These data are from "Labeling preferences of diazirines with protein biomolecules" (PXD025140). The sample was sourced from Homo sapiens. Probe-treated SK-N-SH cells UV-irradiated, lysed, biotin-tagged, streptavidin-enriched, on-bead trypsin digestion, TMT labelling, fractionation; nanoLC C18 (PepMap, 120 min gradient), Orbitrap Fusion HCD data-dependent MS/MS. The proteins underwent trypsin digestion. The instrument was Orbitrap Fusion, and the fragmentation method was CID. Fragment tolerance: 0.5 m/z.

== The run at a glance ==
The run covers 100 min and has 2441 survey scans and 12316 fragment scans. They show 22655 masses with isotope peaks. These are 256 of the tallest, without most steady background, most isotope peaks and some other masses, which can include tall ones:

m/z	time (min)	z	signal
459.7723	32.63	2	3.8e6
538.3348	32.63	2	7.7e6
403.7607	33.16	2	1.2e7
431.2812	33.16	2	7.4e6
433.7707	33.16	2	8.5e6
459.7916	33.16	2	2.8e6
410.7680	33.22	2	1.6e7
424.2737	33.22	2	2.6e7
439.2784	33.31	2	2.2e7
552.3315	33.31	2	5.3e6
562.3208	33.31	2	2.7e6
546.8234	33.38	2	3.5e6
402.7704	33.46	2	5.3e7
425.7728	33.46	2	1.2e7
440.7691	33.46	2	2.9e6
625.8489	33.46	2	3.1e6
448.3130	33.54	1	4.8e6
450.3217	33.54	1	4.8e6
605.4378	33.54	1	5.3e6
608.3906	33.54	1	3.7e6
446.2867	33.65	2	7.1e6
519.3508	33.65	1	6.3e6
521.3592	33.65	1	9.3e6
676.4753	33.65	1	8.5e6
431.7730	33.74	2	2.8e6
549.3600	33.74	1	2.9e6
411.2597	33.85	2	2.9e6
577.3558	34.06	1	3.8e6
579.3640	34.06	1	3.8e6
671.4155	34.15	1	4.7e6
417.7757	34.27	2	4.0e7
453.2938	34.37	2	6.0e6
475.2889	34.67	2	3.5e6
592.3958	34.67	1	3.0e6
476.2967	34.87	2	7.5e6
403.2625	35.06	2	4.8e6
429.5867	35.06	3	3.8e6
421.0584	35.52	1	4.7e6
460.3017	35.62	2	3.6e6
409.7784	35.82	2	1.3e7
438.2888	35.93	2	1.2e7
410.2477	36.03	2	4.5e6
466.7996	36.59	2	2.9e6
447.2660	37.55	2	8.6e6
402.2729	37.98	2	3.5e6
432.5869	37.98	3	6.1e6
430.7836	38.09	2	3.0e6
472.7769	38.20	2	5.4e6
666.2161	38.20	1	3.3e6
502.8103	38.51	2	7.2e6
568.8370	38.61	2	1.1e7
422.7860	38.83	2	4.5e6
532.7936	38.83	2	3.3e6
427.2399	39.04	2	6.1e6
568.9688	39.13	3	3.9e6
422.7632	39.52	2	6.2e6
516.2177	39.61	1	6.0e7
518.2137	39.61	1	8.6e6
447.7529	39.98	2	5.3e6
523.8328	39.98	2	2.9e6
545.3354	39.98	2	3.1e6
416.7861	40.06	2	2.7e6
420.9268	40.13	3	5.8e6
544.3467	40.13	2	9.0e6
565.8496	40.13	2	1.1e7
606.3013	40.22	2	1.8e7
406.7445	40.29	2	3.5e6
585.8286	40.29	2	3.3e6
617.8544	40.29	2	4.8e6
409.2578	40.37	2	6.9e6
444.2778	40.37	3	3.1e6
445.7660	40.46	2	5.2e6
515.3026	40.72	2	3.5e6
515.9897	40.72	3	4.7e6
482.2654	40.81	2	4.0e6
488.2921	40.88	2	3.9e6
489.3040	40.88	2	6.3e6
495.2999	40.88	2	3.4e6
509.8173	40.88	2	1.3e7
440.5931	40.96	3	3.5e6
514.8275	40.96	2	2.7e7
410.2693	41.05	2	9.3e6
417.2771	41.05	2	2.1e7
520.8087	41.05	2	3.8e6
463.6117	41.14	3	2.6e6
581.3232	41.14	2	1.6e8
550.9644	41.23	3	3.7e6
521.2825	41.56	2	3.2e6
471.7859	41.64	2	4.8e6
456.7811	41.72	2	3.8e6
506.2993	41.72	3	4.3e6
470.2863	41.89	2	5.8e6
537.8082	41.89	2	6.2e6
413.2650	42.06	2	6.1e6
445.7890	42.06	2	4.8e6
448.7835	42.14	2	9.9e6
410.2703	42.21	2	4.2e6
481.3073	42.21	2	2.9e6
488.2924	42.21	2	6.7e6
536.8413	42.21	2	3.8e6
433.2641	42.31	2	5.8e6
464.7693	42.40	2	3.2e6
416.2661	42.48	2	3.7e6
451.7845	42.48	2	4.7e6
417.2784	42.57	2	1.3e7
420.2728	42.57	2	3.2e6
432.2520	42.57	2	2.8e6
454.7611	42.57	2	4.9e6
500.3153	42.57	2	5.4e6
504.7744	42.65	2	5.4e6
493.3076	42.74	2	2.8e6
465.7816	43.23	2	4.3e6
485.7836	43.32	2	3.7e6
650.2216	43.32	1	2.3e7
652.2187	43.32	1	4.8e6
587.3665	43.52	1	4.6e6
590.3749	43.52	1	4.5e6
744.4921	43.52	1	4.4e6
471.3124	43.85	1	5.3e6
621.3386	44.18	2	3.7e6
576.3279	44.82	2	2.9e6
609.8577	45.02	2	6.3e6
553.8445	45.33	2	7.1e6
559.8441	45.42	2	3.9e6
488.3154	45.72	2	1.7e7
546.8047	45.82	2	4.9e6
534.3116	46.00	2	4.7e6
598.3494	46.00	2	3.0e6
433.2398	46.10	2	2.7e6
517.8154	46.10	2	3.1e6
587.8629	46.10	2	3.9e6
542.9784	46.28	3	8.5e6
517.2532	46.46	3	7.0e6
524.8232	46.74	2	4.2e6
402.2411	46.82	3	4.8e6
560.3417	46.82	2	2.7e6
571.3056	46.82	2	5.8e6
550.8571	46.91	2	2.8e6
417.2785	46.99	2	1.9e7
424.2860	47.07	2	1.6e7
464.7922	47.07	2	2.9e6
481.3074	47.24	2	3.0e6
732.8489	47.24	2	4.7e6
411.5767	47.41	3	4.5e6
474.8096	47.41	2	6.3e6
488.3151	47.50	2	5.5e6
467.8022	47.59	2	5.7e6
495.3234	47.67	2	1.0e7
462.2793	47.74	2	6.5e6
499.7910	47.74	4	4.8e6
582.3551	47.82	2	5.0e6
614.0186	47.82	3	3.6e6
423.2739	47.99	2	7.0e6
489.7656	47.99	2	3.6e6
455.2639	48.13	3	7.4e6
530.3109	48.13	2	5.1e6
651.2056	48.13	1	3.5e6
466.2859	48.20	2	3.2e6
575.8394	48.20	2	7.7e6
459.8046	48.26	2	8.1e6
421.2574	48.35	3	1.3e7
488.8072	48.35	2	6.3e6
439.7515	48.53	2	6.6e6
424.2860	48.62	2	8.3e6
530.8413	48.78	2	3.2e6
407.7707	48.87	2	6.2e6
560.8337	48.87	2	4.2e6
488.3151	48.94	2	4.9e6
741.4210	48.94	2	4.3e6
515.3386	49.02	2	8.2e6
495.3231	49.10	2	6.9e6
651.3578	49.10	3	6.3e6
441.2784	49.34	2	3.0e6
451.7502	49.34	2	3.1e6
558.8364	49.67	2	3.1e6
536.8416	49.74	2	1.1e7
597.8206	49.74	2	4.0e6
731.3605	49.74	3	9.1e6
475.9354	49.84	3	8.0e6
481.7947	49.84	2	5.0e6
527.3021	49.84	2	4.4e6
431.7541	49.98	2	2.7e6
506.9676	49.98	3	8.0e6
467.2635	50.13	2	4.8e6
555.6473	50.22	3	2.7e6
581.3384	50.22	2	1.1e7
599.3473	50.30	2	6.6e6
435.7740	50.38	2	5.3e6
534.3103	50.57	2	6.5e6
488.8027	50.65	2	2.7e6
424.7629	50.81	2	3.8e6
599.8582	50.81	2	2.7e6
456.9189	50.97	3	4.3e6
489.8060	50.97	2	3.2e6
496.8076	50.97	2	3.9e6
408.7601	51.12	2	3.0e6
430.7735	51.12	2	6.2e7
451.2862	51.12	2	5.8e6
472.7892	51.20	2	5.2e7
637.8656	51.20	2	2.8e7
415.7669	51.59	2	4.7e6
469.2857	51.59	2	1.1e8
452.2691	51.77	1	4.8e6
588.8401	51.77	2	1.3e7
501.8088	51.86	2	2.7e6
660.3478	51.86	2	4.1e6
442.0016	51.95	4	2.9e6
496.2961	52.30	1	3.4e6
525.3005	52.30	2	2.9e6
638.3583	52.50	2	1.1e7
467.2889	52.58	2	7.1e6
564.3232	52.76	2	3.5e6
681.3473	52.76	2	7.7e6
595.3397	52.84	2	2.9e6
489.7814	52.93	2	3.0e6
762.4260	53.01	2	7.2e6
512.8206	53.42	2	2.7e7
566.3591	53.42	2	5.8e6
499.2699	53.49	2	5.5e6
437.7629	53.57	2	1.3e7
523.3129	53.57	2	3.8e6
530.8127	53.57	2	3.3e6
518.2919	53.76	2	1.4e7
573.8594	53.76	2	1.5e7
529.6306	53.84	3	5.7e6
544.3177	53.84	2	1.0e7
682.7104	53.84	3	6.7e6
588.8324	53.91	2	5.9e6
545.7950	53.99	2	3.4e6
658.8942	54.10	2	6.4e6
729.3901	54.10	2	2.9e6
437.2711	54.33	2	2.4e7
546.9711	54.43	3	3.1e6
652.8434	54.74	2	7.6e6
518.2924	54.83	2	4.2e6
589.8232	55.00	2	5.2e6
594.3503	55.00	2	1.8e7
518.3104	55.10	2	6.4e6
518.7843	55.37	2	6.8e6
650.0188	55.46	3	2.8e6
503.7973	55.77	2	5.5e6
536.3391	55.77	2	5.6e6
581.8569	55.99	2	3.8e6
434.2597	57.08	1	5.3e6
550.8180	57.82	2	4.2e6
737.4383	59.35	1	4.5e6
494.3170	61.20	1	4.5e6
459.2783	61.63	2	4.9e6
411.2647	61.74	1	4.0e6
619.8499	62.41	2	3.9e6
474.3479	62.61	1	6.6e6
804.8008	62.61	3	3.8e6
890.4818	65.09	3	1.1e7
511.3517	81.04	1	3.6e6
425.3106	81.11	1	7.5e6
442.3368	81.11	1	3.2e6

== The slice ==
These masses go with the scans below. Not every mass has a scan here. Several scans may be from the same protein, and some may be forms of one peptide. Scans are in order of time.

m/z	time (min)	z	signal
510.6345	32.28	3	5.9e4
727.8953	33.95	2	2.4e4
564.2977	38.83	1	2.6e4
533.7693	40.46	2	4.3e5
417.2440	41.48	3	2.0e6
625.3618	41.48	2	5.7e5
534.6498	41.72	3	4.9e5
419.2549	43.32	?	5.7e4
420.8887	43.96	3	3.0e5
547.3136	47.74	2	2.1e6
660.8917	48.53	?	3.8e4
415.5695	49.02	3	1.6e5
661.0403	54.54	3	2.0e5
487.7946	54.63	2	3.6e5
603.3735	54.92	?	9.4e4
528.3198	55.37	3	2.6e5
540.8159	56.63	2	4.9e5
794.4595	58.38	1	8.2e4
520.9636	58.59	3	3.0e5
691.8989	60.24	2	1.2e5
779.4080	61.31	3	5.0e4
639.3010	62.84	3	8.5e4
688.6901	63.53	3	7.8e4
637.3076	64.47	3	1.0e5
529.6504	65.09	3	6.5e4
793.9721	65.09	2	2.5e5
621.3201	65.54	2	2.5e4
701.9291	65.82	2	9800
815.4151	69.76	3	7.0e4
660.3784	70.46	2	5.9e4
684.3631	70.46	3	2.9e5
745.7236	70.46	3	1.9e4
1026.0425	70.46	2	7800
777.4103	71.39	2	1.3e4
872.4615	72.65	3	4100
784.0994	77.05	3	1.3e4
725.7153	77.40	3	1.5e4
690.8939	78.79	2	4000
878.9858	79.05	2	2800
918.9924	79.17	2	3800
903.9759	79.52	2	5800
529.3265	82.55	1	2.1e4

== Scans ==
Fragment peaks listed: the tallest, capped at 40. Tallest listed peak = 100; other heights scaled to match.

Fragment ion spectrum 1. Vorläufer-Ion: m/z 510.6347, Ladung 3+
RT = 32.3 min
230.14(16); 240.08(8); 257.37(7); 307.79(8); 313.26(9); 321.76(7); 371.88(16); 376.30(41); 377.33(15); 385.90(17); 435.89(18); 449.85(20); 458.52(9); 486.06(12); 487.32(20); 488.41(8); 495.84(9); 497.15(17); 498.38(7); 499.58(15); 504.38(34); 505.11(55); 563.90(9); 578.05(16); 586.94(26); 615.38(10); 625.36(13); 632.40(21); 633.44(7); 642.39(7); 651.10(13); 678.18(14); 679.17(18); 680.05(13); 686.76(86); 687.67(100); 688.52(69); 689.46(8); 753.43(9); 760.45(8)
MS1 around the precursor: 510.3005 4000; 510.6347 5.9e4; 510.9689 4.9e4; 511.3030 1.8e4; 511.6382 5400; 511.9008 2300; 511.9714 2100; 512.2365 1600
Interpretation: [+229.1629]-RQQQQQQK[+229.1629] - 0.99
Source protein: Heterogeneous nuclear ribonucleoprotein D-like (HNRNPDL, O14979)
Annotation: b3++ at 321.76, y1 at 376.30, b4++ at 385.90, b5++ at 449.85, y2-NH3 at 487.32, y2-NH3 13C at 488.41, y2 at 504.38, b7++ at 578.05, y3-NH3 at 615.38, b3-NH3 at 625.36, y3 at 632.40, y3 13C at 633.44, b3 at 642.39, y4 at 760.45

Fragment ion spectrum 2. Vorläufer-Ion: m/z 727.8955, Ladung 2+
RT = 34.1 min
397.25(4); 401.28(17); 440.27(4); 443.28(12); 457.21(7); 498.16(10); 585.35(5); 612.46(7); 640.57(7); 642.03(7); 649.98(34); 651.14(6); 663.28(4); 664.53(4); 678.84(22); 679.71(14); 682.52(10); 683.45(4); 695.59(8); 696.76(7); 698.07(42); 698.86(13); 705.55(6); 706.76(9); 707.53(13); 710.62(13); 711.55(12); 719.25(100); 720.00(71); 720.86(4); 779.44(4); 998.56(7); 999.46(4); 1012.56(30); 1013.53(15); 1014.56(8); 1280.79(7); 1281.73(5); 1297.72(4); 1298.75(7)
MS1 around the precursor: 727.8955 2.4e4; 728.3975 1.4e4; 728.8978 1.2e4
Interpretation: [+229.1629]-GRPAVC[+57.0215]QPQGR - 0.99
Source protein: Keratinocyte proline-rich protein (KPRP, Q5T749) (or a close relative), a common contaminant
Annotation: y4-NH3 at 440.27, b2 at 443.28, y4 at 457.21, y5 at 585.35, a5 at 682.52, b5 at 710.62, precursor-H2O++ at 719.25, b7 at 998.56, b7 13C at 999.46, y9 at 1012.56, y9 13C at 1013.53, b10 at 1280.79, b10 13C at 1281.73

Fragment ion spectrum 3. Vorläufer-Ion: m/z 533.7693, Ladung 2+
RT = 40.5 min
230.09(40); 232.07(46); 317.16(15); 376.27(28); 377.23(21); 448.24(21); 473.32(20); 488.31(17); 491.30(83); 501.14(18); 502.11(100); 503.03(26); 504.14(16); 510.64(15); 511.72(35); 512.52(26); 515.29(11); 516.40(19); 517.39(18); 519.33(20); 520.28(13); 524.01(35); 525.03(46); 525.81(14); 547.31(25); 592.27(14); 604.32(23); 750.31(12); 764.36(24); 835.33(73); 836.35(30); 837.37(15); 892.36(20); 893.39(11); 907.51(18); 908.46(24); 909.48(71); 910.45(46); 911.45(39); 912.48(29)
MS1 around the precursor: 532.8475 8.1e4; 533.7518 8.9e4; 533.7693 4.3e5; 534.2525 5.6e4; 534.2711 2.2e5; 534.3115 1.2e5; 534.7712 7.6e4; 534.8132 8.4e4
Interpretation: [+229.1629]-SMVGC[+57.0215]QR - 0.99
Source protein: Fatty acid synthase (FASN, P49327)
Annotation: b1 at 317.16, b2 at 448.24, a3 at 519.33, precursor-H2O++ at 525.03, b3 at 547.31, b4 at 604.32, y6 at 750.31, b5 at 764.36, b6 at 892.36, b6 13C at 893.39

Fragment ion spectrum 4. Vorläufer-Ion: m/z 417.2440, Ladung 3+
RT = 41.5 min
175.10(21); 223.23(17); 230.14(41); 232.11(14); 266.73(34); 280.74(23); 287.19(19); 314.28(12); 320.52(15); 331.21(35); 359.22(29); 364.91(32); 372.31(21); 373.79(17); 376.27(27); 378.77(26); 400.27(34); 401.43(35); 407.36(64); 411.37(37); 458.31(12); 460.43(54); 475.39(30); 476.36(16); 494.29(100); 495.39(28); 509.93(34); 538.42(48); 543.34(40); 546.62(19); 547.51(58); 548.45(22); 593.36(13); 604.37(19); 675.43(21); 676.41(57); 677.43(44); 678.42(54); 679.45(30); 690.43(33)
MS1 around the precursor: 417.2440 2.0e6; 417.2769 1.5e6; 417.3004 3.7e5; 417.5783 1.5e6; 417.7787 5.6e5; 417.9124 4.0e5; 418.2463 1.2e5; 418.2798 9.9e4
Interpretation: [+229.1629]-RSSPVYVGR - 0.99
Source protein: Protein-glutamine gamma-glutamyltransferase 2 (TGM2, P21980)
Annotation: y1 at 175.10, y2 at 232.11, b3++ at 280.74, y3-NH3 at 314.28, y3 at 331.21, b5++ at 378.77, precursor-H2O+++ at 411.37, b6++ at 460.43, y4 at 494.29, y4 13C at 495.39, b7++ at 509.93, b8++ at 538.42, y5 at 593.36, y6 at 690.43

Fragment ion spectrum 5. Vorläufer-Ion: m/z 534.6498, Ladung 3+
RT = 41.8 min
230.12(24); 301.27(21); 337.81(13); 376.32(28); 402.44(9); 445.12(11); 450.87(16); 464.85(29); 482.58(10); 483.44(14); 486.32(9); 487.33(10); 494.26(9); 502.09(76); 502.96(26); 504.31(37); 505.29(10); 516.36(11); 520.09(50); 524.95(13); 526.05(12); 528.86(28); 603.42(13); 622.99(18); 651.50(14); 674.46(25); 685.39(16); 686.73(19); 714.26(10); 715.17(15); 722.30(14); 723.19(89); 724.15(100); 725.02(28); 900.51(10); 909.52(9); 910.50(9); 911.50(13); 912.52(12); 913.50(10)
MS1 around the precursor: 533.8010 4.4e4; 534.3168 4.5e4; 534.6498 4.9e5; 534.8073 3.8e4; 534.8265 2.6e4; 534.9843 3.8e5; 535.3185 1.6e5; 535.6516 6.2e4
Interpretation: [+229.1629]-ASGRTPEAVQK[+229.1629] - 0.99
Source protein: Fatty acid synthase (FASN, P49327)
Annotation: b1 at 301.27, y4++ at 337.81, y1 at 376.32, y5++ at 402.44, y6++ at 450.87, b7++ at 464.85, y2-H2O at 486.32, y2-NH3 at 487.33, y2 at 504.31, y2 13C at 505.29, precursor-H2O+++ at 528.86, y3 at 603.42, y10++ at 651.50, y4 at 674.46, y6 at 900.51, b7-H2O at 910.50

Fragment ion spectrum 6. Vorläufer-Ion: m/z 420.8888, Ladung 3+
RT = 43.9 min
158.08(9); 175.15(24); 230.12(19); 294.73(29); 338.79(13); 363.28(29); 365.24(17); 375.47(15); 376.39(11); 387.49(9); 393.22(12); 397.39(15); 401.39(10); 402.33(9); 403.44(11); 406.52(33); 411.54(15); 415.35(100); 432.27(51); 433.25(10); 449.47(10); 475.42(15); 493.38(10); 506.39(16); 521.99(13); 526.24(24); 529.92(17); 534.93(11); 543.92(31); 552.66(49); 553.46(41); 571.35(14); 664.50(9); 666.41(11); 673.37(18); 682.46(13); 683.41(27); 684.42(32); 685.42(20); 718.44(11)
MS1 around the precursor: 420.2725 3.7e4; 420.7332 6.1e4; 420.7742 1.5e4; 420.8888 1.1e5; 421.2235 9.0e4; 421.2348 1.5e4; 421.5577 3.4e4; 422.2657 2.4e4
Interpretation: [+229.1629]-SDRFYSTR - 0.99
Source protein: Lysosomal-associated transmembrane protein 4A (LAPTM4A, Q15012)
Annotation: y1-NH3 at 158.08, y1 at 175.15, b3++ at 294.73, y3 at 363.28, y6++ at 415.35, b2 at 432.27, b2 13C at 433.25, b6++ at 493.38, y4 at 526.24, b7-H2O++ at 534.93, b7++ at 543.92, b3-NH3 at 571.35, y5 at 673.37

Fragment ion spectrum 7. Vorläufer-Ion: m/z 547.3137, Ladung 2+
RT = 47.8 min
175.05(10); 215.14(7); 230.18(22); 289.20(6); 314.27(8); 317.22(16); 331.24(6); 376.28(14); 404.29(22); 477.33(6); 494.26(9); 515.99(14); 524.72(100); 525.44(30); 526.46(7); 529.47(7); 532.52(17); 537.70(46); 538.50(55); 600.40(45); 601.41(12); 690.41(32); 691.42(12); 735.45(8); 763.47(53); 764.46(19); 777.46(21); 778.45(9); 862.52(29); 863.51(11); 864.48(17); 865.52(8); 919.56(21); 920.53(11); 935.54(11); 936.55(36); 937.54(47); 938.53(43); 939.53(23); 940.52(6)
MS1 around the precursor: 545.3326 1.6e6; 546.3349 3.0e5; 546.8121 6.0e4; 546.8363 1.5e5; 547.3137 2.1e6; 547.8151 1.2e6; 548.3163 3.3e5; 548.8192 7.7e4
Relative to scan 4, this peptide measures about 156.10 Da lighter. Shared peaks include scan 4's y1, y3, y4 and y6.
Interpretation: [+229.1629]-SSPVYVGR - 0.99
Source protein: Protein-glutamine gamma-glutamyltransferase 2 (TGM2, P21980)
Annotation: y1 at 175.05, y2-NH3 at 215.14, a1 at 289.20, y3-NH3 at 314.27, b1 at 317.22, y3 at 331.24, a2 at 376.28, b2 at 404.29, y4-NH3 at 477.33, y4 at 494.26, precursor-H2O++ at 538.50, b4 at 600.40, b4 13C at 601.41, y6 at 690.41, y6 13C at 691.42, a5 at 735.45, b5 at 763.47, b5 13C at 764.46, y7 at 777.46, y7 13C at 778.45, b6 at 862.52, b6 13C at 863.51, b7 at 919.56, b7 13C at 920.53

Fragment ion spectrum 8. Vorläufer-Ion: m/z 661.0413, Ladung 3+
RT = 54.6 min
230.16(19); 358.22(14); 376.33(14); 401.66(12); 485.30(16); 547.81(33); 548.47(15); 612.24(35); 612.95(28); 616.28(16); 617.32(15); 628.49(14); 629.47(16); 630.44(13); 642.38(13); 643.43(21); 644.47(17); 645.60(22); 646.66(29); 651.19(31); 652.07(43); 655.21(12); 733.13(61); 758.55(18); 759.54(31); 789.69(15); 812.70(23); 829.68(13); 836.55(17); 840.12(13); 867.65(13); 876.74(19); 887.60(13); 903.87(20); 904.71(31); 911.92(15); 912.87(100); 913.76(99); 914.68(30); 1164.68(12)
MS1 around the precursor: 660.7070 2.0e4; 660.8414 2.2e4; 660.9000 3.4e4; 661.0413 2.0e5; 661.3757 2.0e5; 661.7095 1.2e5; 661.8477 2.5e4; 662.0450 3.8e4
Interpretation: [+229.1629]-QSK[+229.1629]YEELQITAGR - 0.99
Source protein: Keratin, type II cytoskeletal 1 (KRT1, P04264) (or a close relative), a common contaminant
Annotation: b1 at 358.22, b3++ at 401.66, b5++ at 547.81, b6++ at 612.24, y6 at 645.60, precursor-H2O+++ at 655.21, b8++ at 733.13, y7 at 758.55, b9++ at 789.69, y12++ at 812.70, b10++ at 840.12, y8 at 887.60, b12++ at 903.87

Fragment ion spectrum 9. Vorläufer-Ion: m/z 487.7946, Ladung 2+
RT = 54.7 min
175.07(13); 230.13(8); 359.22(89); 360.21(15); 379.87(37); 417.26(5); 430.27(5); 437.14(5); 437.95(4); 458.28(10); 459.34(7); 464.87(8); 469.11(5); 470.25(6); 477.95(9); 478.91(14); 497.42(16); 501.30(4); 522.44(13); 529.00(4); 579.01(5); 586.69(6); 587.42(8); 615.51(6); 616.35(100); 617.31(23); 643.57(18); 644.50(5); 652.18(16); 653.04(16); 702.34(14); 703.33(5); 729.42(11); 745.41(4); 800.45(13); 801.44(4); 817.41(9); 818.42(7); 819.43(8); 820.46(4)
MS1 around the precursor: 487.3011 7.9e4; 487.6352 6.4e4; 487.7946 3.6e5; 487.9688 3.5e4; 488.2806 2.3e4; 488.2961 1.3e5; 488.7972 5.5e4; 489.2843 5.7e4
Interpretation: [+229.1629]-SLADIAR - 0.60 / anything else - 0.40
Source protein: Proteasome subunit alpha type-3 (PSMA3, P25788), if the peptide is right
Annotation: y1 at 175.07, y3 at 359.22, y3 13C at 360.21, b2 at 430.27, precursor-H2O++ at 478.91, b3 at 501.30, b4 at 616.35, b4 13C at 617.31, b5 at 729.42, b6 at 800.45, b6 13C at 801.44

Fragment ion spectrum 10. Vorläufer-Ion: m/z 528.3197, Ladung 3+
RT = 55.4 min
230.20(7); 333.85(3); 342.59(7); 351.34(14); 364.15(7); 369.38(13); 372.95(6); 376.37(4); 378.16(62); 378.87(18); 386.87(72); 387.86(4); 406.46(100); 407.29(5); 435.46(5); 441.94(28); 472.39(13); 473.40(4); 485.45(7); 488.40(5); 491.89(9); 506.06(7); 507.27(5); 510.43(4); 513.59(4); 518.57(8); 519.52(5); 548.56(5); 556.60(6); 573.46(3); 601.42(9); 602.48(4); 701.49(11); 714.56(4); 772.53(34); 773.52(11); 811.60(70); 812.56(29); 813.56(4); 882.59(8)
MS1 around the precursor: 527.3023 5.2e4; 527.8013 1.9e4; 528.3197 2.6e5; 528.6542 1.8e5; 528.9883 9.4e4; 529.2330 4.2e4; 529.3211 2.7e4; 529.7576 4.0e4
Interpretation: NK[+229.1629]TGAAPIIDVVR - 0.99
Source protein: Large ribosomal subunit protein uL15 (RPL27A, P46776)
Annotation: b5++ at 351.34, b6++ at 386.87, y7++ at 406.46, b7++ at 435.46, y8++ at 441.94, b2 at 472.39, b2 13C at 473.40, y4 at 488.40, b8++ at 491.89, y10++ at 506.06, b9++ at 548.56, b3 at 573.46, y5 at 601.42, b5 at 701.49, y6 at 714.56, b6 at 772.53, b6 13C at 773.52, y7 at 811.60, y7 13C at 812.56, y8 at 882.59

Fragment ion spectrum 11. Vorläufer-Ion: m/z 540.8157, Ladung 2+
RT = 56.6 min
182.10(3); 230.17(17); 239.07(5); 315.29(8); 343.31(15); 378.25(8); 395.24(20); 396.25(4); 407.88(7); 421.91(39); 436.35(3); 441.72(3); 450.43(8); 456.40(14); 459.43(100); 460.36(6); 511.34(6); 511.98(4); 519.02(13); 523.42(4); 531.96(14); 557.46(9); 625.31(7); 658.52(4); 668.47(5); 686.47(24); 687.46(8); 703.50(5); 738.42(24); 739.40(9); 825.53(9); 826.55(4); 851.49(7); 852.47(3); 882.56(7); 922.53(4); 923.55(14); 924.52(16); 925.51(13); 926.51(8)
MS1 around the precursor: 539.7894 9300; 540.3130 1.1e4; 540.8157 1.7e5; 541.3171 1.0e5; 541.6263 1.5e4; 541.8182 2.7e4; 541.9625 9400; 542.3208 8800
Interpretation: [+229.1629]-ILTERGY - 0.99
Source protein: Actin, cytoplasmic 1 (ACTB, P60709) (or a close relative)
Annotation: y1 at 182.10, y2 at 239.07, a1 at 315.29, b1 at 343.31, y3-NH3 at 378.25, y3 at 395.24, y3 13C at 396.25, b5++ at 421.91, b2 at 456.40, precursor-H2O++ at 531.96, b3 at 557.46, y5 at 625.31, a4 at 658.52, b4-H2O at 668.47, b4 at 686.47, b4 13C at 687.46, y6 at 738.42, y6 13C at 739.40, b5-NH3 at 825.53, b5-NH3 13C at 826.55, b6-NH3 at 882.56

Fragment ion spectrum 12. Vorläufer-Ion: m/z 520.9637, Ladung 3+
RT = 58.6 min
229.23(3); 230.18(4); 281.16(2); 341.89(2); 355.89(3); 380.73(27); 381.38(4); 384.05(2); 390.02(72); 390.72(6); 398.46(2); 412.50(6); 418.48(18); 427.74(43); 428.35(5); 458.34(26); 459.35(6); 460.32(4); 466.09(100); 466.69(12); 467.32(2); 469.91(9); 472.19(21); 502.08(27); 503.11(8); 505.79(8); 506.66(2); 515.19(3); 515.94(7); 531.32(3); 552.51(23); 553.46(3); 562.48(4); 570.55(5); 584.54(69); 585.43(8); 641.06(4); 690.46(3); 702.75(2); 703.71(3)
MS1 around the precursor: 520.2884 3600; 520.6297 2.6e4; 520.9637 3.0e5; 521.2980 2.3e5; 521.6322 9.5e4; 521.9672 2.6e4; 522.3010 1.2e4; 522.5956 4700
Interpretation: [+229.1629]-LDSQK[+229.1629]HIDF - 0.90
Source protein: Small ribosomal subunit protein uS4 (RPS9, P46781)
Annotation: y2 at 281.16, b6+++ at 390.02, b7+++ at 427.74, b2 at 458.34, b2 13C at 459.35, b8+++ at 466.09, b5++ at 515.94, y4 at 531.32, y7++ at 552.51, b6++ at 584.54, b7++ at 641.06

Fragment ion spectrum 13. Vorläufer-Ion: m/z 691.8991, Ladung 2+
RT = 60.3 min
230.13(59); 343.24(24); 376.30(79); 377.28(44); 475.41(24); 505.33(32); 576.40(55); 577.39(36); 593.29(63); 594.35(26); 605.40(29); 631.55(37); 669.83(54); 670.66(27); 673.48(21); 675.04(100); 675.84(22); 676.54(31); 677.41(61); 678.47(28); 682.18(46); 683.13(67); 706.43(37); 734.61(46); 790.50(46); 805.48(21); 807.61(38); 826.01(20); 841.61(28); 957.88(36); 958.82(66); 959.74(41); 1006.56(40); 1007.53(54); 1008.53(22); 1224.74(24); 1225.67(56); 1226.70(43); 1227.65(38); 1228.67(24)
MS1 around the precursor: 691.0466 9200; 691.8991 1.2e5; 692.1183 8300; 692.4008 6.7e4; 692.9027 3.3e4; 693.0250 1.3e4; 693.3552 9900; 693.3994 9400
Interpretation: [+229.1629]-FSELTAEK[+229.1629] - 0.99
Source protein: T-complex protein 1 subunit epsilon (CCT5, P48643)
Annotation: y1 at 376.30, y2 at 505.33, y3 at 576.40, b3 at 593.29, b3 13C at 594.35, y4 at 677.41, y4 13C at 678.47, precursor-H2O++ at 683.13, b4 at 706.43, y5 at 790.50, y7 at 1006.56, b7 at 1007.53, b7 13C at 1008.53

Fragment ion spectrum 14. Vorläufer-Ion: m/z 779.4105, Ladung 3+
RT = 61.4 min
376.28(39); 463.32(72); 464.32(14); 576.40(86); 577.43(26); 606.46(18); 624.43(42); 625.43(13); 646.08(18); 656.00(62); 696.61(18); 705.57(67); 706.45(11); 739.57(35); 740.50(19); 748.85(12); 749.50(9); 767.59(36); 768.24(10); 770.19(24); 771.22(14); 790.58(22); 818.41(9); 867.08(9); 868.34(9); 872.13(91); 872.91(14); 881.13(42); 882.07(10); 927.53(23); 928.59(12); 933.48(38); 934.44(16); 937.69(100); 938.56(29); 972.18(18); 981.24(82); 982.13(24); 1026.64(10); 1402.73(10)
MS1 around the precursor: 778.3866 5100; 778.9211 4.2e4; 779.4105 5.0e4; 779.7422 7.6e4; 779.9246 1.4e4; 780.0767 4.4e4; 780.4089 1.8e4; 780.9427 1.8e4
Interpretation: [+229.1629]-HDSGDQDINVVSTYISK[+229.1629] - 0.99
Source protein: 5'-nucleotidase (NT5E, P21589)
Annotation: y1 at 376.28, y2 at 463.32, y2 13C at 464.32, y3 at 576.40, y3 13C at 577.43, b9++ at 606.46, b10++ at 656.00, b11++ at 705.57, y4 at 739.57, y4 13C at 740.50, b12++ at 748.85, b13-H2O++ at 790.58, b14-H2O++ at 872.13, b14++ at 881.13, y6 at 927.53, y6 13C at 928.59, b15++ at 937.69, b16-H2O++ at 972.18, b16++ at 981.24, y7 at 1026.64

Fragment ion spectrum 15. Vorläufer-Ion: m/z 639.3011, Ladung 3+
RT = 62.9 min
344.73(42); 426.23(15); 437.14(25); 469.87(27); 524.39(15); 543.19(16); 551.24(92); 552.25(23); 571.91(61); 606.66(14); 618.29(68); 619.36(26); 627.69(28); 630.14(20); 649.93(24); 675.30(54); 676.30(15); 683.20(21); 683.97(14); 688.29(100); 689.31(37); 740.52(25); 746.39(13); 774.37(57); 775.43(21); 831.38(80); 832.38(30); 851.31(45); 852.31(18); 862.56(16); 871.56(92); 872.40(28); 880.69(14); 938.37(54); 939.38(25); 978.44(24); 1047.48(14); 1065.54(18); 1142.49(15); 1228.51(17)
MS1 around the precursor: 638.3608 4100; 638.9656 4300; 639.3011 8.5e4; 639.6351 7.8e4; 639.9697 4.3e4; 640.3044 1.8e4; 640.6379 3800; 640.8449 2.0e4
Interpretation: [+229.1629]-WSDGVGFSYHNFDR - 0.99
Source protein: C-type mannose receptor 2 (MRC2, Q9UBG0)
Annotation: y5++ at 344.73, y6++ at 426.23, y3 at 437.14, y7++ at 469.87, b8-H2O++ at 524.39, y8++ at 543.19, y4 at 551.24, y4 13C at 552.25, y9++ at 571.91, b3 at 618.29, b3 13C at 619.36, y11++ at 649.93, b4 at 675.30, b4 13C at 676.30, b10++ at 683.20, y5 at 688.29, y5 13C at 689.31, b11++ at 740.52, a5 at 746.39, b5 at 774.37, b5 13C at 775.43, b6 at 831.38, b6 13C at 832.38, y6 at 851.31, y6 13C at 852.31, b13-H2O++ at 862.56, b13++ at 871.56, y7 at 938.37, y7 13C at 939.38, b7 at 978.44, b8-H2O at 1047.48, b8 at 1065.54, y9 at 1142.49, b9 at 1228.51

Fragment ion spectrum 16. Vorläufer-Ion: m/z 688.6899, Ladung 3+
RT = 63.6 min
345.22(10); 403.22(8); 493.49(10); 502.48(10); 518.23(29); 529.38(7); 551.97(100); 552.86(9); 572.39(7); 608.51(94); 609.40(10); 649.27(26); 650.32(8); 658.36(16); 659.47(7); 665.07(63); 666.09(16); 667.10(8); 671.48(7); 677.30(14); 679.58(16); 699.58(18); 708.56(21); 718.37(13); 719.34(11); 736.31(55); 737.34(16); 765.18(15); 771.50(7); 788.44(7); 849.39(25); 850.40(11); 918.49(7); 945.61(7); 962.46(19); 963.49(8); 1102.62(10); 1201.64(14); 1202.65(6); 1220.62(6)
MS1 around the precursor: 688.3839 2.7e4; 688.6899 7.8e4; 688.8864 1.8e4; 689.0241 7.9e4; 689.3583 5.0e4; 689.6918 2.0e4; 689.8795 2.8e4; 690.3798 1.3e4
Interpretation: [+229.1629]-TQISETNVILSMDNNR - 0.99
Source protein: Keratin, type II cytoskeletal 1 (KRT1, P04264) (or a close relative), a common contaminant
Annotation: y3 at 403.22, b7++ at 502.48, y4 at 518.23, b8++ at 551.97, b3 at 572.39, b9++ at 608.51, y5 at 649.27, y5 13C at 650.32, b10++ at 665.07, b11-H2O++ at 699.58, b11++ at 708.56, y6-H2O at 718.37, y6 at 736.31, y6 13C at 737.34, b12-H2O++ at 765.18, b5-NH3 at 771.50, b5 at 788.44, y7 at 849.39, y7 13C at 850.40, b15++ at 945.61, y8 at 962.46, y8 13C at 963.49, b8 at 1102.62

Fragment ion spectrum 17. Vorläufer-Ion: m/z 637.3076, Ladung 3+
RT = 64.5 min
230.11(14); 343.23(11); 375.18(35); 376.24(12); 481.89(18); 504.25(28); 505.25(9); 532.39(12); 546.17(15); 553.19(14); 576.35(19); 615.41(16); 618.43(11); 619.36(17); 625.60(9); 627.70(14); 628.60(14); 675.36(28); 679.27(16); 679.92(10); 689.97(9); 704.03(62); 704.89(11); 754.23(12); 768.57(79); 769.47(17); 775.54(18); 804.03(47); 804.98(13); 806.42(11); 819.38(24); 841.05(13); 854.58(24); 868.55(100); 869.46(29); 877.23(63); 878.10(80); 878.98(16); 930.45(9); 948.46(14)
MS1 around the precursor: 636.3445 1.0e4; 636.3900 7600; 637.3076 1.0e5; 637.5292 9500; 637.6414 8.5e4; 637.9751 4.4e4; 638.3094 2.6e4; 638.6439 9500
Interpretation: [+229.1629]-MSQVMREWEEAER - 0.99
Source protein: Amyloid-beta precursor protein (APP, P05067)
Annotation: y3 at 375.18, y3 13C at 376.24, b6++ at 481.89, y4 at 504.25, y4 13C at 505.25, b7++ at 546.17, b3 at 576.35, y9++ at 618.43, b4 at 675.36, b9++ at 704.03, b10++ at 768.57, y12++ at 775.54, b11++ at 804.03, b5 at 806.42, y6 at 819.38, b12++ at 868.55, y7-H2O at 930.45, y7 at 948.46

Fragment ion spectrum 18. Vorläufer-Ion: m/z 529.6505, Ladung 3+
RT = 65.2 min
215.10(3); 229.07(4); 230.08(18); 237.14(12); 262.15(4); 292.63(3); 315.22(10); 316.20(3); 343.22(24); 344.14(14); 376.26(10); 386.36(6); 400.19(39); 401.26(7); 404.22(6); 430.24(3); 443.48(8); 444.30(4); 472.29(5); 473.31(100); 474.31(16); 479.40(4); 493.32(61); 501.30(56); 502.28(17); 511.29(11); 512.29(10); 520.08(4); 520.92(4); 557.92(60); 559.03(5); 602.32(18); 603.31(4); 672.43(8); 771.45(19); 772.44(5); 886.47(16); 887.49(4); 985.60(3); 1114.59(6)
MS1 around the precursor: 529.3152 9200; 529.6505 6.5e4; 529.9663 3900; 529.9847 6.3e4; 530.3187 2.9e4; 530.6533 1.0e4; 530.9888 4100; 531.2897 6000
Interpretation: [+229.1629]-DTLLVDVEPK[+229.1629] - 0.99
Source protein: Small nuclear ribonucleoprotein Sm D1 (SNRPD1, P62314)
Annotation: y2++ at 237.14, y1 at 376.26, b5++ at 386.36, y5-H2O++ or y5-NH3++ at 400.19, y2 at 473.31, y2 13C at 474.31, b7++ at 493.32, b8++ at 557.92, y3 at 602.32, y3 13C at 603.31, b4 at 672.43, b5 at 771.45, b5 13C at 772.44, b6 at 886.47, b6 13C at 887.49, b7 at 985.60, b8 at 1114.59

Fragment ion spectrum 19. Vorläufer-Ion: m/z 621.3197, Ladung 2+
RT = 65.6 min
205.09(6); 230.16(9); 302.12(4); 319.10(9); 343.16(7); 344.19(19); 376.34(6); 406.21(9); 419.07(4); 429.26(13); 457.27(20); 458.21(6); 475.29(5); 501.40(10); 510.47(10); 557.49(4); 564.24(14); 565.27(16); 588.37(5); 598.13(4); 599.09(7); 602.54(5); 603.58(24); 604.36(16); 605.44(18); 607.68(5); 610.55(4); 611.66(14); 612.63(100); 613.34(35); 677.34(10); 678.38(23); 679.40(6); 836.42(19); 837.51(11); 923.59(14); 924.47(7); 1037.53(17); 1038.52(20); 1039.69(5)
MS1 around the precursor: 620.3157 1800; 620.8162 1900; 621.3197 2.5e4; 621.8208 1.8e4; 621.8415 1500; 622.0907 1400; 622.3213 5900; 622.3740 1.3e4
Interpretation: [+229.1629]-ATYIGTSNW - 0.98
Source protein: 5'-3' exonuclease PLD3 (PLD3, Q8IV08)
Annotation: y1 at 205.09, y2-NH3 at 302.12, y2 at 319.10, y3 at 406.21, y5 at 564.24, b3 at 565.27, precursor-H2O++ at 612.63, y6 at 677.34, b4 at 678.38, b4 13C at 679.40, b6 at 836.42, b6 13C at 837.51, b7 at 923.59, b8 at 1037.53

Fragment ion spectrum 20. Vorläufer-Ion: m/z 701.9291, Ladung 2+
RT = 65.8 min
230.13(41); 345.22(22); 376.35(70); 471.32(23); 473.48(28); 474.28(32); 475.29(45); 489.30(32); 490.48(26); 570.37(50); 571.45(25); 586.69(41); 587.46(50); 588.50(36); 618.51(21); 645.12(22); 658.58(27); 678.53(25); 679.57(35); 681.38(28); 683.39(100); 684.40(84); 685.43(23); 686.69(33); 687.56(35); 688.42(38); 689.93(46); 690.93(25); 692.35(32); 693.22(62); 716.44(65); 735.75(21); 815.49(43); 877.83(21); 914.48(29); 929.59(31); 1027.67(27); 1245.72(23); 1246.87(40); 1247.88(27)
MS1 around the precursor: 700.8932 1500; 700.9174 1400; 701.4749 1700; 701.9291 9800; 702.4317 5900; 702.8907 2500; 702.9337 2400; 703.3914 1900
Interpretation: [+229.1629]-DELEVVLK[+229.1629] - 0.99
Source protein: Neprilysin (MME, P08473)
Annotation: b1 at 345.22, y1 at 376.35, y2-H2O at 471.32, b2 at 474.28, y2 at 489.30, b3 at 587.46, y3 at 588.50, y4 at 687.56, precursor-H2O++ at 693.22, b4 at 716.44, b5 at 815.49, b6 at 914.48, y6 at 929.59, b7 at 1027.67

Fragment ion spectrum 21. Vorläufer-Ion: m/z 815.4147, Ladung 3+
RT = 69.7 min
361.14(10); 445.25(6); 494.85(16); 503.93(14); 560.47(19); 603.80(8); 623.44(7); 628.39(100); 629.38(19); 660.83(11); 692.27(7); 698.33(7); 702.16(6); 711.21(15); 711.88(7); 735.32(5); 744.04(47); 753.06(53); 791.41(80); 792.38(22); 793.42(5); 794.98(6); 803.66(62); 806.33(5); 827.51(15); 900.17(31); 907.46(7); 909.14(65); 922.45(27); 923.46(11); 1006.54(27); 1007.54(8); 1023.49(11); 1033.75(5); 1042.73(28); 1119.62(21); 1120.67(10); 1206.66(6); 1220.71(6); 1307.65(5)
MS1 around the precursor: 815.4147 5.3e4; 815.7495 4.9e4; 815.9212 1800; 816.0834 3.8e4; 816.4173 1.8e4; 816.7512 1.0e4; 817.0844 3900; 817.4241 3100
Interpretation: [+229.1629]-DLYANTVLSGGTTMYPGIADR - 0.99
Source protein: Actin, cytoplasmic 1 (ACTB, P60709) (or a close relative)
Annotation: y3 at 361.14, b7++ at 503.93, b8++ at 560.47, b9++ at 603.80, b10-H2O++ at 623.44, y6 at 628.39, y6 13C at 629.38, b11++ at 660.83, b4 at 692.27, b13-H2O++ at 753.06, y7 at 791.41, y7 13C at 792.38, b5 at 806.33, b14++ at 827.51, b15-H2O++ at 900.17, b6 at 907.46, b15++ at 909.14, y8 at 922.45, y8 13C at 923.46, b7 at 1006.54, b7 13C at 1007.54, y9 at 1023.49, b18-H2O++ at 1033.75, b18++ at 1042.73, b8 at 1119.62, b8 13C at 1120.67, b9 at 1206.66, y13-H2O at 1307.65

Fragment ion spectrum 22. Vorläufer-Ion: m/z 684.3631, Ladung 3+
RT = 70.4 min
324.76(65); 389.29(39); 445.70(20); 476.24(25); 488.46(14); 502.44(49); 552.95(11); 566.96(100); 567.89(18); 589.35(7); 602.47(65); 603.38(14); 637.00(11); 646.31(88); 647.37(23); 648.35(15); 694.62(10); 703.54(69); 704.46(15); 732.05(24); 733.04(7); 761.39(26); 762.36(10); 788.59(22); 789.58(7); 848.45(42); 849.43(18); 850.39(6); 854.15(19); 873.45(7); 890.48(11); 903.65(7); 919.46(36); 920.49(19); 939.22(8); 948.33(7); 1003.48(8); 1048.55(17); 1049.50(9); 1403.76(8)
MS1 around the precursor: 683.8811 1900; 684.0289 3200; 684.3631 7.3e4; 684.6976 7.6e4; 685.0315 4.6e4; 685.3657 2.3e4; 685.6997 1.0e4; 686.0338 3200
Interpretation: [+229.1629]-RFDEILEASDGIMVAR - 0.99
Source protein: Pyruvate kinase PKM (PKM, P14618)
Annotation: b3++ at 324.76, b4++ at 389.29, b5++ at 445.70, y4 at 476.24, b6++ at 502.44, b7++ at 566.96, y5 at 589.35, b8++ at 602.47, b9-H2O++ at 637.00, y6 at 646.31, y6 13C at 647.37, b10-H2O++ at 694.62, b10++ at 703.54, b11++ at 732.05, y7 at 761.39, y7 13C at 762.36, b12++ at 788.59, y8 at 848.45, y8 13C at 849.43, b13++ at 854.15, b5-NH3 at 873.45, b5 at 890.48, b14++ at 903.65, y9 at 919.46, y9 13C at 920.49, b15++ at 939.22, b6 at 1003.48, y10 at 1048.55, y10 13C at 1049.50, y13 at 1403.76

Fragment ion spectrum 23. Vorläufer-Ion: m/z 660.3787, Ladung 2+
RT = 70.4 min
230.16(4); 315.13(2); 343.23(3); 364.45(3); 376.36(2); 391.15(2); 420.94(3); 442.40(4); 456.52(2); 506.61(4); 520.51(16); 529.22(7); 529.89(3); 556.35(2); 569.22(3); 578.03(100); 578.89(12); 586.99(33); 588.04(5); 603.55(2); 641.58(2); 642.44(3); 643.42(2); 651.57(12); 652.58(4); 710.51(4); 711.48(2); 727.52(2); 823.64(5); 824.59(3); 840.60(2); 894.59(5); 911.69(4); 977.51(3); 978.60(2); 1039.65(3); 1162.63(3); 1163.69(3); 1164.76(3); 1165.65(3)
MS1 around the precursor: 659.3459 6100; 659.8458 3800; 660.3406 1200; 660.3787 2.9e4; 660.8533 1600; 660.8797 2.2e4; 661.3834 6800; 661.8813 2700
Interpretation: [+229.1629]-LVREIAQDF - 0.99
Source protein: Histone H3.1 (H3C1, P68431) (or a close relative)
Annotation: b1 at 343.23, y3-H2O at 391.15, b2 at 442.40, b7++ at 520.51, b8++ at 578.03, precursor-H2O++ at 651.57, b4-NH3 at 710.51, b4-NH3 13C at 711.48, b4 at 727.52, b5-NH3 at 823.64, b5-NH3 13C at 824.59, b5 at 840.60, b6-NH3 at 894.59, b6 at 911.69, y8 at 977.51, y8 13C at 978.60, b7 at 1039.65

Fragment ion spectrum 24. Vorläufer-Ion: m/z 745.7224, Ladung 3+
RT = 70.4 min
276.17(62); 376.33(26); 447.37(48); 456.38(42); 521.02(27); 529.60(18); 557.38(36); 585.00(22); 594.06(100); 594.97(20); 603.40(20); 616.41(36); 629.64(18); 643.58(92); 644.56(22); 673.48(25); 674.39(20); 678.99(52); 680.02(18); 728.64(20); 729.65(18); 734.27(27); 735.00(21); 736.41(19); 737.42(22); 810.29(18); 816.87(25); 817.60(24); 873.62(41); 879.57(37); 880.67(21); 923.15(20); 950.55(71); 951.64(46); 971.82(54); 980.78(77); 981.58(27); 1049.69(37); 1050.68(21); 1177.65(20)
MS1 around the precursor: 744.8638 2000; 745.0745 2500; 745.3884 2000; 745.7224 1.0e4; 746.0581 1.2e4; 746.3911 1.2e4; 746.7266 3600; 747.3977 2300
Interpretation: [+229.1629]-GLSEGHTFQVAEFIVDTR - 0.99
Source protein: Filamin-C (FLNC, Q14315)
Annotation: y2 at 276.17, b7++ at 456.38, b9-H2O++ at 585.00, b9++ at 594.06, y5 at 603.40, b4 at 616.41, b10++ at 643.58, b5 at 673.48, b11++ at 678.99, y14++ at 810.29, b13++ at 816.87, b14++ at 873.62, y7 at 879.57, y7 13C at 880.67, b15++ at 923.15, y8 at 950.55, y8 13C at 951.64, b16-H2O++ at 971.82, b16++ at 980.78, y9 at 1049.69, y9 13C at 1050.68, y10 at 1177.65

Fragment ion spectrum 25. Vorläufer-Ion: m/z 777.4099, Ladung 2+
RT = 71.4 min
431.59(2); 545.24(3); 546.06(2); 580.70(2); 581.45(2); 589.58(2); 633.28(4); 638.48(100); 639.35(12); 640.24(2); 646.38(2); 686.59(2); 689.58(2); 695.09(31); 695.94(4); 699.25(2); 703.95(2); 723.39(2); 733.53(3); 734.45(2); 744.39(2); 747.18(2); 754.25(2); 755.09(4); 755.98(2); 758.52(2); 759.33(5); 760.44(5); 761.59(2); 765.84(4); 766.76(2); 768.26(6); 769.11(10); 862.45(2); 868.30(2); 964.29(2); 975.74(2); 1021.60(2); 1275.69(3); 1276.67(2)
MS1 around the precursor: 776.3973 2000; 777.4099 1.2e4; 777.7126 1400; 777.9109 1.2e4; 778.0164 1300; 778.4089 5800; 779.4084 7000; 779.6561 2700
Interpretation: [+229.1629]-ARFEELNADLF - 0.98
Source protein: Heat shock cognate 71 kDa protein (HSPA8, P11142) (or a close relative)
Annotation: b9++ at 638.48, b10++ at 695.09, b4 at 733.53, b4 13C at 734.45, b9 at 1275.69, b9 13C at 1276.67

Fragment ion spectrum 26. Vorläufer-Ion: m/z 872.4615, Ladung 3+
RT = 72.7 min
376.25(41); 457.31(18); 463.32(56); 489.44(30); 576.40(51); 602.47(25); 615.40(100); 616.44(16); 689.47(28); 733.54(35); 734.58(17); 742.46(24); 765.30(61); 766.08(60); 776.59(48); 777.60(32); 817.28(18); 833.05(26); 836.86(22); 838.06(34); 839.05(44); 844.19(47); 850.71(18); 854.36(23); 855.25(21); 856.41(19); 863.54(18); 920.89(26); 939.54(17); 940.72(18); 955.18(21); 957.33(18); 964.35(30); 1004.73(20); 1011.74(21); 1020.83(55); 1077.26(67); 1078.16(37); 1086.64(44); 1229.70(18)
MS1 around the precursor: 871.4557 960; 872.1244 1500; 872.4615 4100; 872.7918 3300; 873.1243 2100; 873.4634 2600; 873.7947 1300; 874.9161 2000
Interpretation: [+229.1629]-REEEEVLDQGDFYSLLSK[+229.1629] - 0.90
Source protein: Peptidyl-glycine alpha-amidating monooxygenase (PAM, P19021)
Annotation: y1 at 376.25, y2 at 463.32, y3 at 576.40, b8++ at 615.40, y4 at 689.47, y11-H2O++ at 742.46, b11++ at 765.30, y5 at 776.59, b12++ at 839.05, b13++ at 920.89, y6 at 939.54, b14-H2O++ at 955.18, b14++ at 964.35, b15++ at 1020.83, b16++ at 1077.26, y7 at 1086.64, b8 at 1229.70

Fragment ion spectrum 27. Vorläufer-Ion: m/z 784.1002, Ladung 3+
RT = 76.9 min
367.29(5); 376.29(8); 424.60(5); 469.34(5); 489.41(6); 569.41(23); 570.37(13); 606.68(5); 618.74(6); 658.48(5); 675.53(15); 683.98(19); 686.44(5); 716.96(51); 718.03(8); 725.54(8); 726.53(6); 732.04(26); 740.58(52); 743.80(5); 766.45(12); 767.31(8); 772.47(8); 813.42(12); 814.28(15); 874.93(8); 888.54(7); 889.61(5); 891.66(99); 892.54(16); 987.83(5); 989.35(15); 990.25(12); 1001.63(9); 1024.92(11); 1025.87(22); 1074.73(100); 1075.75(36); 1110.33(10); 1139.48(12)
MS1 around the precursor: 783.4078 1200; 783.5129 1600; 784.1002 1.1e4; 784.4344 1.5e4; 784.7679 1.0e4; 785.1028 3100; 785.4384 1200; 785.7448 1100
Interpretation: [+229.1629]-TATESFASDPILYRPVAVAL - 0.90
Source protein: Pyruvate kinase PKM (PKM, P14618)
Annotation: b7++ at 469.34, y6 at 569.41, y11++ at 606.68, b10++ at 618.74, b11++ at 675.53, y7 at 725.54, b12++ at 732.04, b13++ at 813.42, y8 at 888.54, y8 13C at 889.61, b14++ at 891.66, y9 at 1001.63, b17++ at 1024.92, b18++ at 1074.73, b19++ at 1110.33, b9 at 1139.48

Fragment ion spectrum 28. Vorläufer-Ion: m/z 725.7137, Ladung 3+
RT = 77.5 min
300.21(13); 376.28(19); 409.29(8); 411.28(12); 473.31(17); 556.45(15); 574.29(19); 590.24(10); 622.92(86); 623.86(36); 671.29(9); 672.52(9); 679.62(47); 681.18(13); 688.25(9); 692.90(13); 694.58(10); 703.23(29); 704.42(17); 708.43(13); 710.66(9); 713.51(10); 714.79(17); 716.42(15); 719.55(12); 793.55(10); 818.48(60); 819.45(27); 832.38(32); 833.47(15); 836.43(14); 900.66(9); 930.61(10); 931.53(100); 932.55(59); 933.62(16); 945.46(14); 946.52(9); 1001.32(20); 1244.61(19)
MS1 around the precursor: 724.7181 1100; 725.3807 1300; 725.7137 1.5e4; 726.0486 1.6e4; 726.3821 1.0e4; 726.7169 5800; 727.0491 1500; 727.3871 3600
Interpretation: [+229.1629]-VINFDLPSDIEEYVHR - 0.99
Source protein: ATP-dependent RNA helicase DDX3X (DDX3X, O00571) (or a close relative)
Annotation: y3 at 411.28, y7++ at 473.31, b3 at 556.45, y4 at 574.29, y10++ at 622.92, b10++ at 672.52, y11++ at 679.62, b5 at 818.48, b5 13C at 819.45, y6 at 832.38, y6 13C at 833.47, b6 at 931.53, y7 at 945.46, y7 13C at 946.52, b15++ at 1001.32, y10 at 1244.61

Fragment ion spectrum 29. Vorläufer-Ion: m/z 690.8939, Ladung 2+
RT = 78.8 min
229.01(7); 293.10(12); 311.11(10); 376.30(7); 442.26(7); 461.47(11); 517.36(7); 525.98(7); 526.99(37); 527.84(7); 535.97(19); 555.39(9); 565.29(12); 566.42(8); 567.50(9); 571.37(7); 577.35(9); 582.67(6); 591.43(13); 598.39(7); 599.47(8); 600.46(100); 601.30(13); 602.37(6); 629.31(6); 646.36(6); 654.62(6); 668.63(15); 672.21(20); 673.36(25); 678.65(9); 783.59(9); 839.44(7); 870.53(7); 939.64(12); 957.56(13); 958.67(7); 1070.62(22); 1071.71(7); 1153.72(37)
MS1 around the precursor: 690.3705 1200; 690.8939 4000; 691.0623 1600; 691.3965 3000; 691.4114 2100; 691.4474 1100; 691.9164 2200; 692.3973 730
Interpretation: [+229.1629]-IVLLDSSLEY - 0.99
Source protein: T-complex protein 1 subunit gamma (CCT3, P49368)
Annotation: y2-H2O at 293.10, y2 at 311.11, b2 at 442.26, b3 at 555.39, y5 at 598.39, b4 at 668.63, b5 at 783.59, b6 at 870.53, b7-H2O or y8 at 939.64, b7 at 957.56, b7 13C at 958.67, b8 at 1070.62, b8 13C at 1071.71

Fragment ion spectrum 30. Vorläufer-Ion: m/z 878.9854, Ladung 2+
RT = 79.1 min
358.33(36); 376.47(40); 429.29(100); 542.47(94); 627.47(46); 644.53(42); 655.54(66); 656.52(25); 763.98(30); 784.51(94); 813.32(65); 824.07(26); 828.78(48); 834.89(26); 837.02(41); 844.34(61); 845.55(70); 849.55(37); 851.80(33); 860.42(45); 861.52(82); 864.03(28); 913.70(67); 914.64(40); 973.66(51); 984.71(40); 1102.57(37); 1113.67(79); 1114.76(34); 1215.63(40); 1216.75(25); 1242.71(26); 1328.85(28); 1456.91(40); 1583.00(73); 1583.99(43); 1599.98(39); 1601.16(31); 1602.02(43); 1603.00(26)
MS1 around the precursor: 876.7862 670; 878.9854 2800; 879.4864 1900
Interpretation: [+229.1629]-AGALLEEAEQLLDR - 0.99
Source protein: T-complex protein 1 subunit epsilon (CCT5, P48643)
Annotation: b2 at 358.33, b3 at 429.29, b4 at 542.47, y5 at 644.53, b5 at 655.54, b5 13C at 656.52, b6 at 784.51, b7 at 913.70, b7 13C at 914.64, y8 at 973.66, b8 at 984.71, y9 at 1102.57, b9 at 1113.67, b9 13C at 1114.76, y10 at 1215.63, y10 13C at 1216.75, y11 at 1328.85, y13 at 1456.91, b13 at 1583.00, b13 13C at 1583.99

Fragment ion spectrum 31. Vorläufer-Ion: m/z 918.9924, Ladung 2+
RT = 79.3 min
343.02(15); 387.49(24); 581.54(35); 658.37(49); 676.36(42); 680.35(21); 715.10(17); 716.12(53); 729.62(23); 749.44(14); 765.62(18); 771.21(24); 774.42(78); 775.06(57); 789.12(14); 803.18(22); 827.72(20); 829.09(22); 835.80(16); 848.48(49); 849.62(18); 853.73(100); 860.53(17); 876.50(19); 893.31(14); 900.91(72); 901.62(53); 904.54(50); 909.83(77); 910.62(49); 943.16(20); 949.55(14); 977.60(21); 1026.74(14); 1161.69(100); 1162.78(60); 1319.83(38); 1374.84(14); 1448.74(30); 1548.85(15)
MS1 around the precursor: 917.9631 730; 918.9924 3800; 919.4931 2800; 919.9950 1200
Interpretation: [+229.1629]-SADFVVEAIGTEVGTL - 0.90
Source protein: Filamin-C (FLNC, Q14315)
Annotation: y7-H2O at 658.37, y7 at 676.36, b5 at 749.44, b6 at 848.48, b6 13C at 849.62, y9 at 860.53, precursor-H2O++ at 909.83, a7 at 949.55, b7 at 977.60, b9 at 1161.69, b9 13C at 1162.78, b11 at 1319.83, b12 at 1448.74

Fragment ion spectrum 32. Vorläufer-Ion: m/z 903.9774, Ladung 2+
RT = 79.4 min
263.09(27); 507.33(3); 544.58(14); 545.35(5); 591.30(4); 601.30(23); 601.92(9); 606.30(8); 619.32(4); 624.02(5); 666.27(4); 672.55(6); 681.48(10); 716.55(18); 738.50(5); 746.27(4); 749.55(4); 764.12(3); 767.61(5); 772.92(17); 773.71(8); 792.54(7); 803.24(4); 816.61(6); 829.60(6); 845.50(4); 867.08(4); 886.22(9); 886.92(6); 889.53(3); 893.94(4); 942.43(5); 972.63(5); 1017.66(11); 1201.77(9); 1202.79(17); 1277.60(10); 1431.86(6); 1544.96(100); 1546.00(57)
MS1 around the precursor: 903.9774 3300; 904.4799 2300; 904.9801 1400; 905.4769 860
Interpretation: [+229.1629]-QFLQAAEAIDDIPF - 0.85 / anything else - 0.15
Source protein: Protein disulfide-isomerase (P4HB, P07237)
Annotation: y2 at 263.09, b3-NH3 at 601.30, y5 at 606.30, y9-H2O at 972.63, b7 at 1017.66, b9 at 1201.77, b12 at 1544.96, b12 13C at 1546.00

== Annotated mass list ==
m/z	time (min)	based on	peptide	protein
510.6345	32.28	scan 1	[+229.1629]-RQQQQQQK[+229.1629]	HNRNPDL
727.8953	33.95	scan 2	[+229.1629]-GRPAVC[+57.0215]QPQGR	KPRP (or a close relative), a contaminant
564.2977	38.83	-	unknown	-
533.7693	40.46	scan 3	[+229.1629]-SMVGC[+57.0215]QR	FASN
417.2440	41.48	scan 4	[+229.1629]-RSSPVYVGR	TGM2
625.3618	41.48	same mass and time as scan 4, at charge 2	[+229.1629]-RSSPVYVGR	TGM2
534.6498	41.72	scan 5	[+229.1629]-ASGRTPEAVQK[+229.1629]	FASN
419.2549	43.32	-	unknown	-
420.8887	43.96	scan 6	[+229.1629]-SDRFYSTR	LAPTM4A
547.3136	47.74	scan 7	[+229.1629]-SSPVYVGR	TGM2
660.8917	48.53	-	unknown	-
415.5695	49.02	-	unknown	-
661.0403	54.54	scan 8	[+229.1629]-QSK[+229.1629]YEELQITAGR	KRT1 (or a close relative), a contaminant
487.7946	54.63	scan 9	[+229.1629]-SLADIAR (uncertain)	PSMA3, if the peptide is right
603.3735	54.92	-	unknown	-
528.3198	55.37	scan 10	NK[+229.1629]TGAAPIIDVVR	RPL27A
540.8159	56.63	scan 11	[+229.1629]-ILTERGY	ACTB (or a close relative)
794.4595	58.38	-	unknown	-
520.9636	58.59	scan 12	[+229.1629]-LDSQK[+229.1629]HIDF	RPS9
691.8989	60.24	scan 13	[+229.1629]-FSELTAEK[+229.1629]	CCT5
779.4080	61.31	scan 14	[+229.1629]-HDSGDQDINVVSTYISK[+229.1629]	NT5E
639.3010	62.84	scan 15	[+229.1629]-WSDGVGFSYHNFDR	MRC2
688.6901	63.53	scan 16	[+229.1629]-TQISETNVILSMDNNR	KRT1 (or a close relative), a contaminant
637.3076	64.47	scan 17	[+229.1629]-MSQVMREWEEAER	APP
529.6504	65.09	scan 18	[+229.1629]-DTLLVDVEPK[+229.1629]	SNRPD1
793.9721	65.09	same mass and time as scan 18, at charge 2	[+229.1629]-DTLLVDVEPK[+229.1629]	SNRPD1
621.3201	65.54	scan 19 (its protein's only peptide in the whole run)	[+229.1629]-ATYIGTSNW	PLD3 (rests on one peptide)
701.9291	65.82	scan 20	[+229.1629]-DELEVVLK[+229.1629]	MME
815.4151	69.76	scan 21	[+229.1629]-DLYANTVLSGGTTMYPGIADR	ACTB (or a close relative)
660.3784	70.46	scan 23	[+229.1629]-LVREIAQDF	H3C1 (or a close relative)
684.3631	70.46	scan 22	[+229.1629]-RFDEILEASDGIMVAR	PKM
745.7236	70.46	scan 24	[+229.1629]-GLSEGHTFQVAEFIVDTR	FLNC
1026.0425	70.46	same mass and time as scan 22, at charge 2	[+229.1629]-RFDEILEASDGIMVAR	PKM
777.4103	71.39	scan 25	[+229.1629]-ARFEELNADLF	HSPA8 (or a close relative)
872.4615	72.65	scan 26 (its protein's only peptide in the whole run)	[+229.1629]-REEEEVLDQGDFYSLLSK[+229.1629]	PAM (rests on one peptide)
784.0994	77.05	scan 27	[+229.1629]-TATESFASDPILYRPVAVAL	PKM
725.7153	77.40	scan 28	[+229.1629]-VINFDLPSDIEEYVHR	DDX3X (or a close relative)
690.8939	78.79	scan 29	[+229.1629]-IVLLDSSLEY	CCT3
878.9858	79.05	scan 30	[+229.1629]-AGALLEEAEQLLDR	CCT5
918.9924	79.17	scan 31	[+229.1629]-SADFVVEAIGTEVGTL	FLNC
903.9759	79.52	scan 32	[+229.1629]-QFLQAAEAIDDIPF	P4HB
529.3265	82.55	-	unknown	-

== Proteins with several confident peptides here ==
- Scans 3 and 5: 2 peptides of Fatty acid synthase (FASN, P49327). These scans cover residues 131-137 and 426-436 of its 2511 residues.
- Scans 4 and 7: 2 peptides of Protein-glutamine gamma-glutamyltransferase 2 (TGM2, P21980). These scans cover residues 214-222 of its 687 residues.
- Scans 8 and 16: 2 peptides of Keratin, type II cytoskeletal 1 (KRT1, P04264), a common contaminant. These scans cover residues 328-343 and 374-386 of its 644 residues.
- Scans 11 and 21: 2 peptides of Actin, cytoplasmic 1 (ACTB, P60709). These scans cover residues 192-198 and 292-312 of its 375 residues. Each could also come from a close relative.
- Scans 13 and 30: 2 peptides of T-complex protein 1 subunit epsilon (CCT5, P48643). These scans cover residues 113-126 and 345-352 of its 541 residues.
- Scans 22 and 27: 2 peptides of Pyruvate kinase PKM (PKM, P14618). These scans cover residues 93-112 and 279-294 of its 531 residues.
- Scans 24 and 31: 2 peptides of Filamin-C (FLNC, Q14315). These scans cover residues 589-604 and 2050-2067 of its 2725 residues.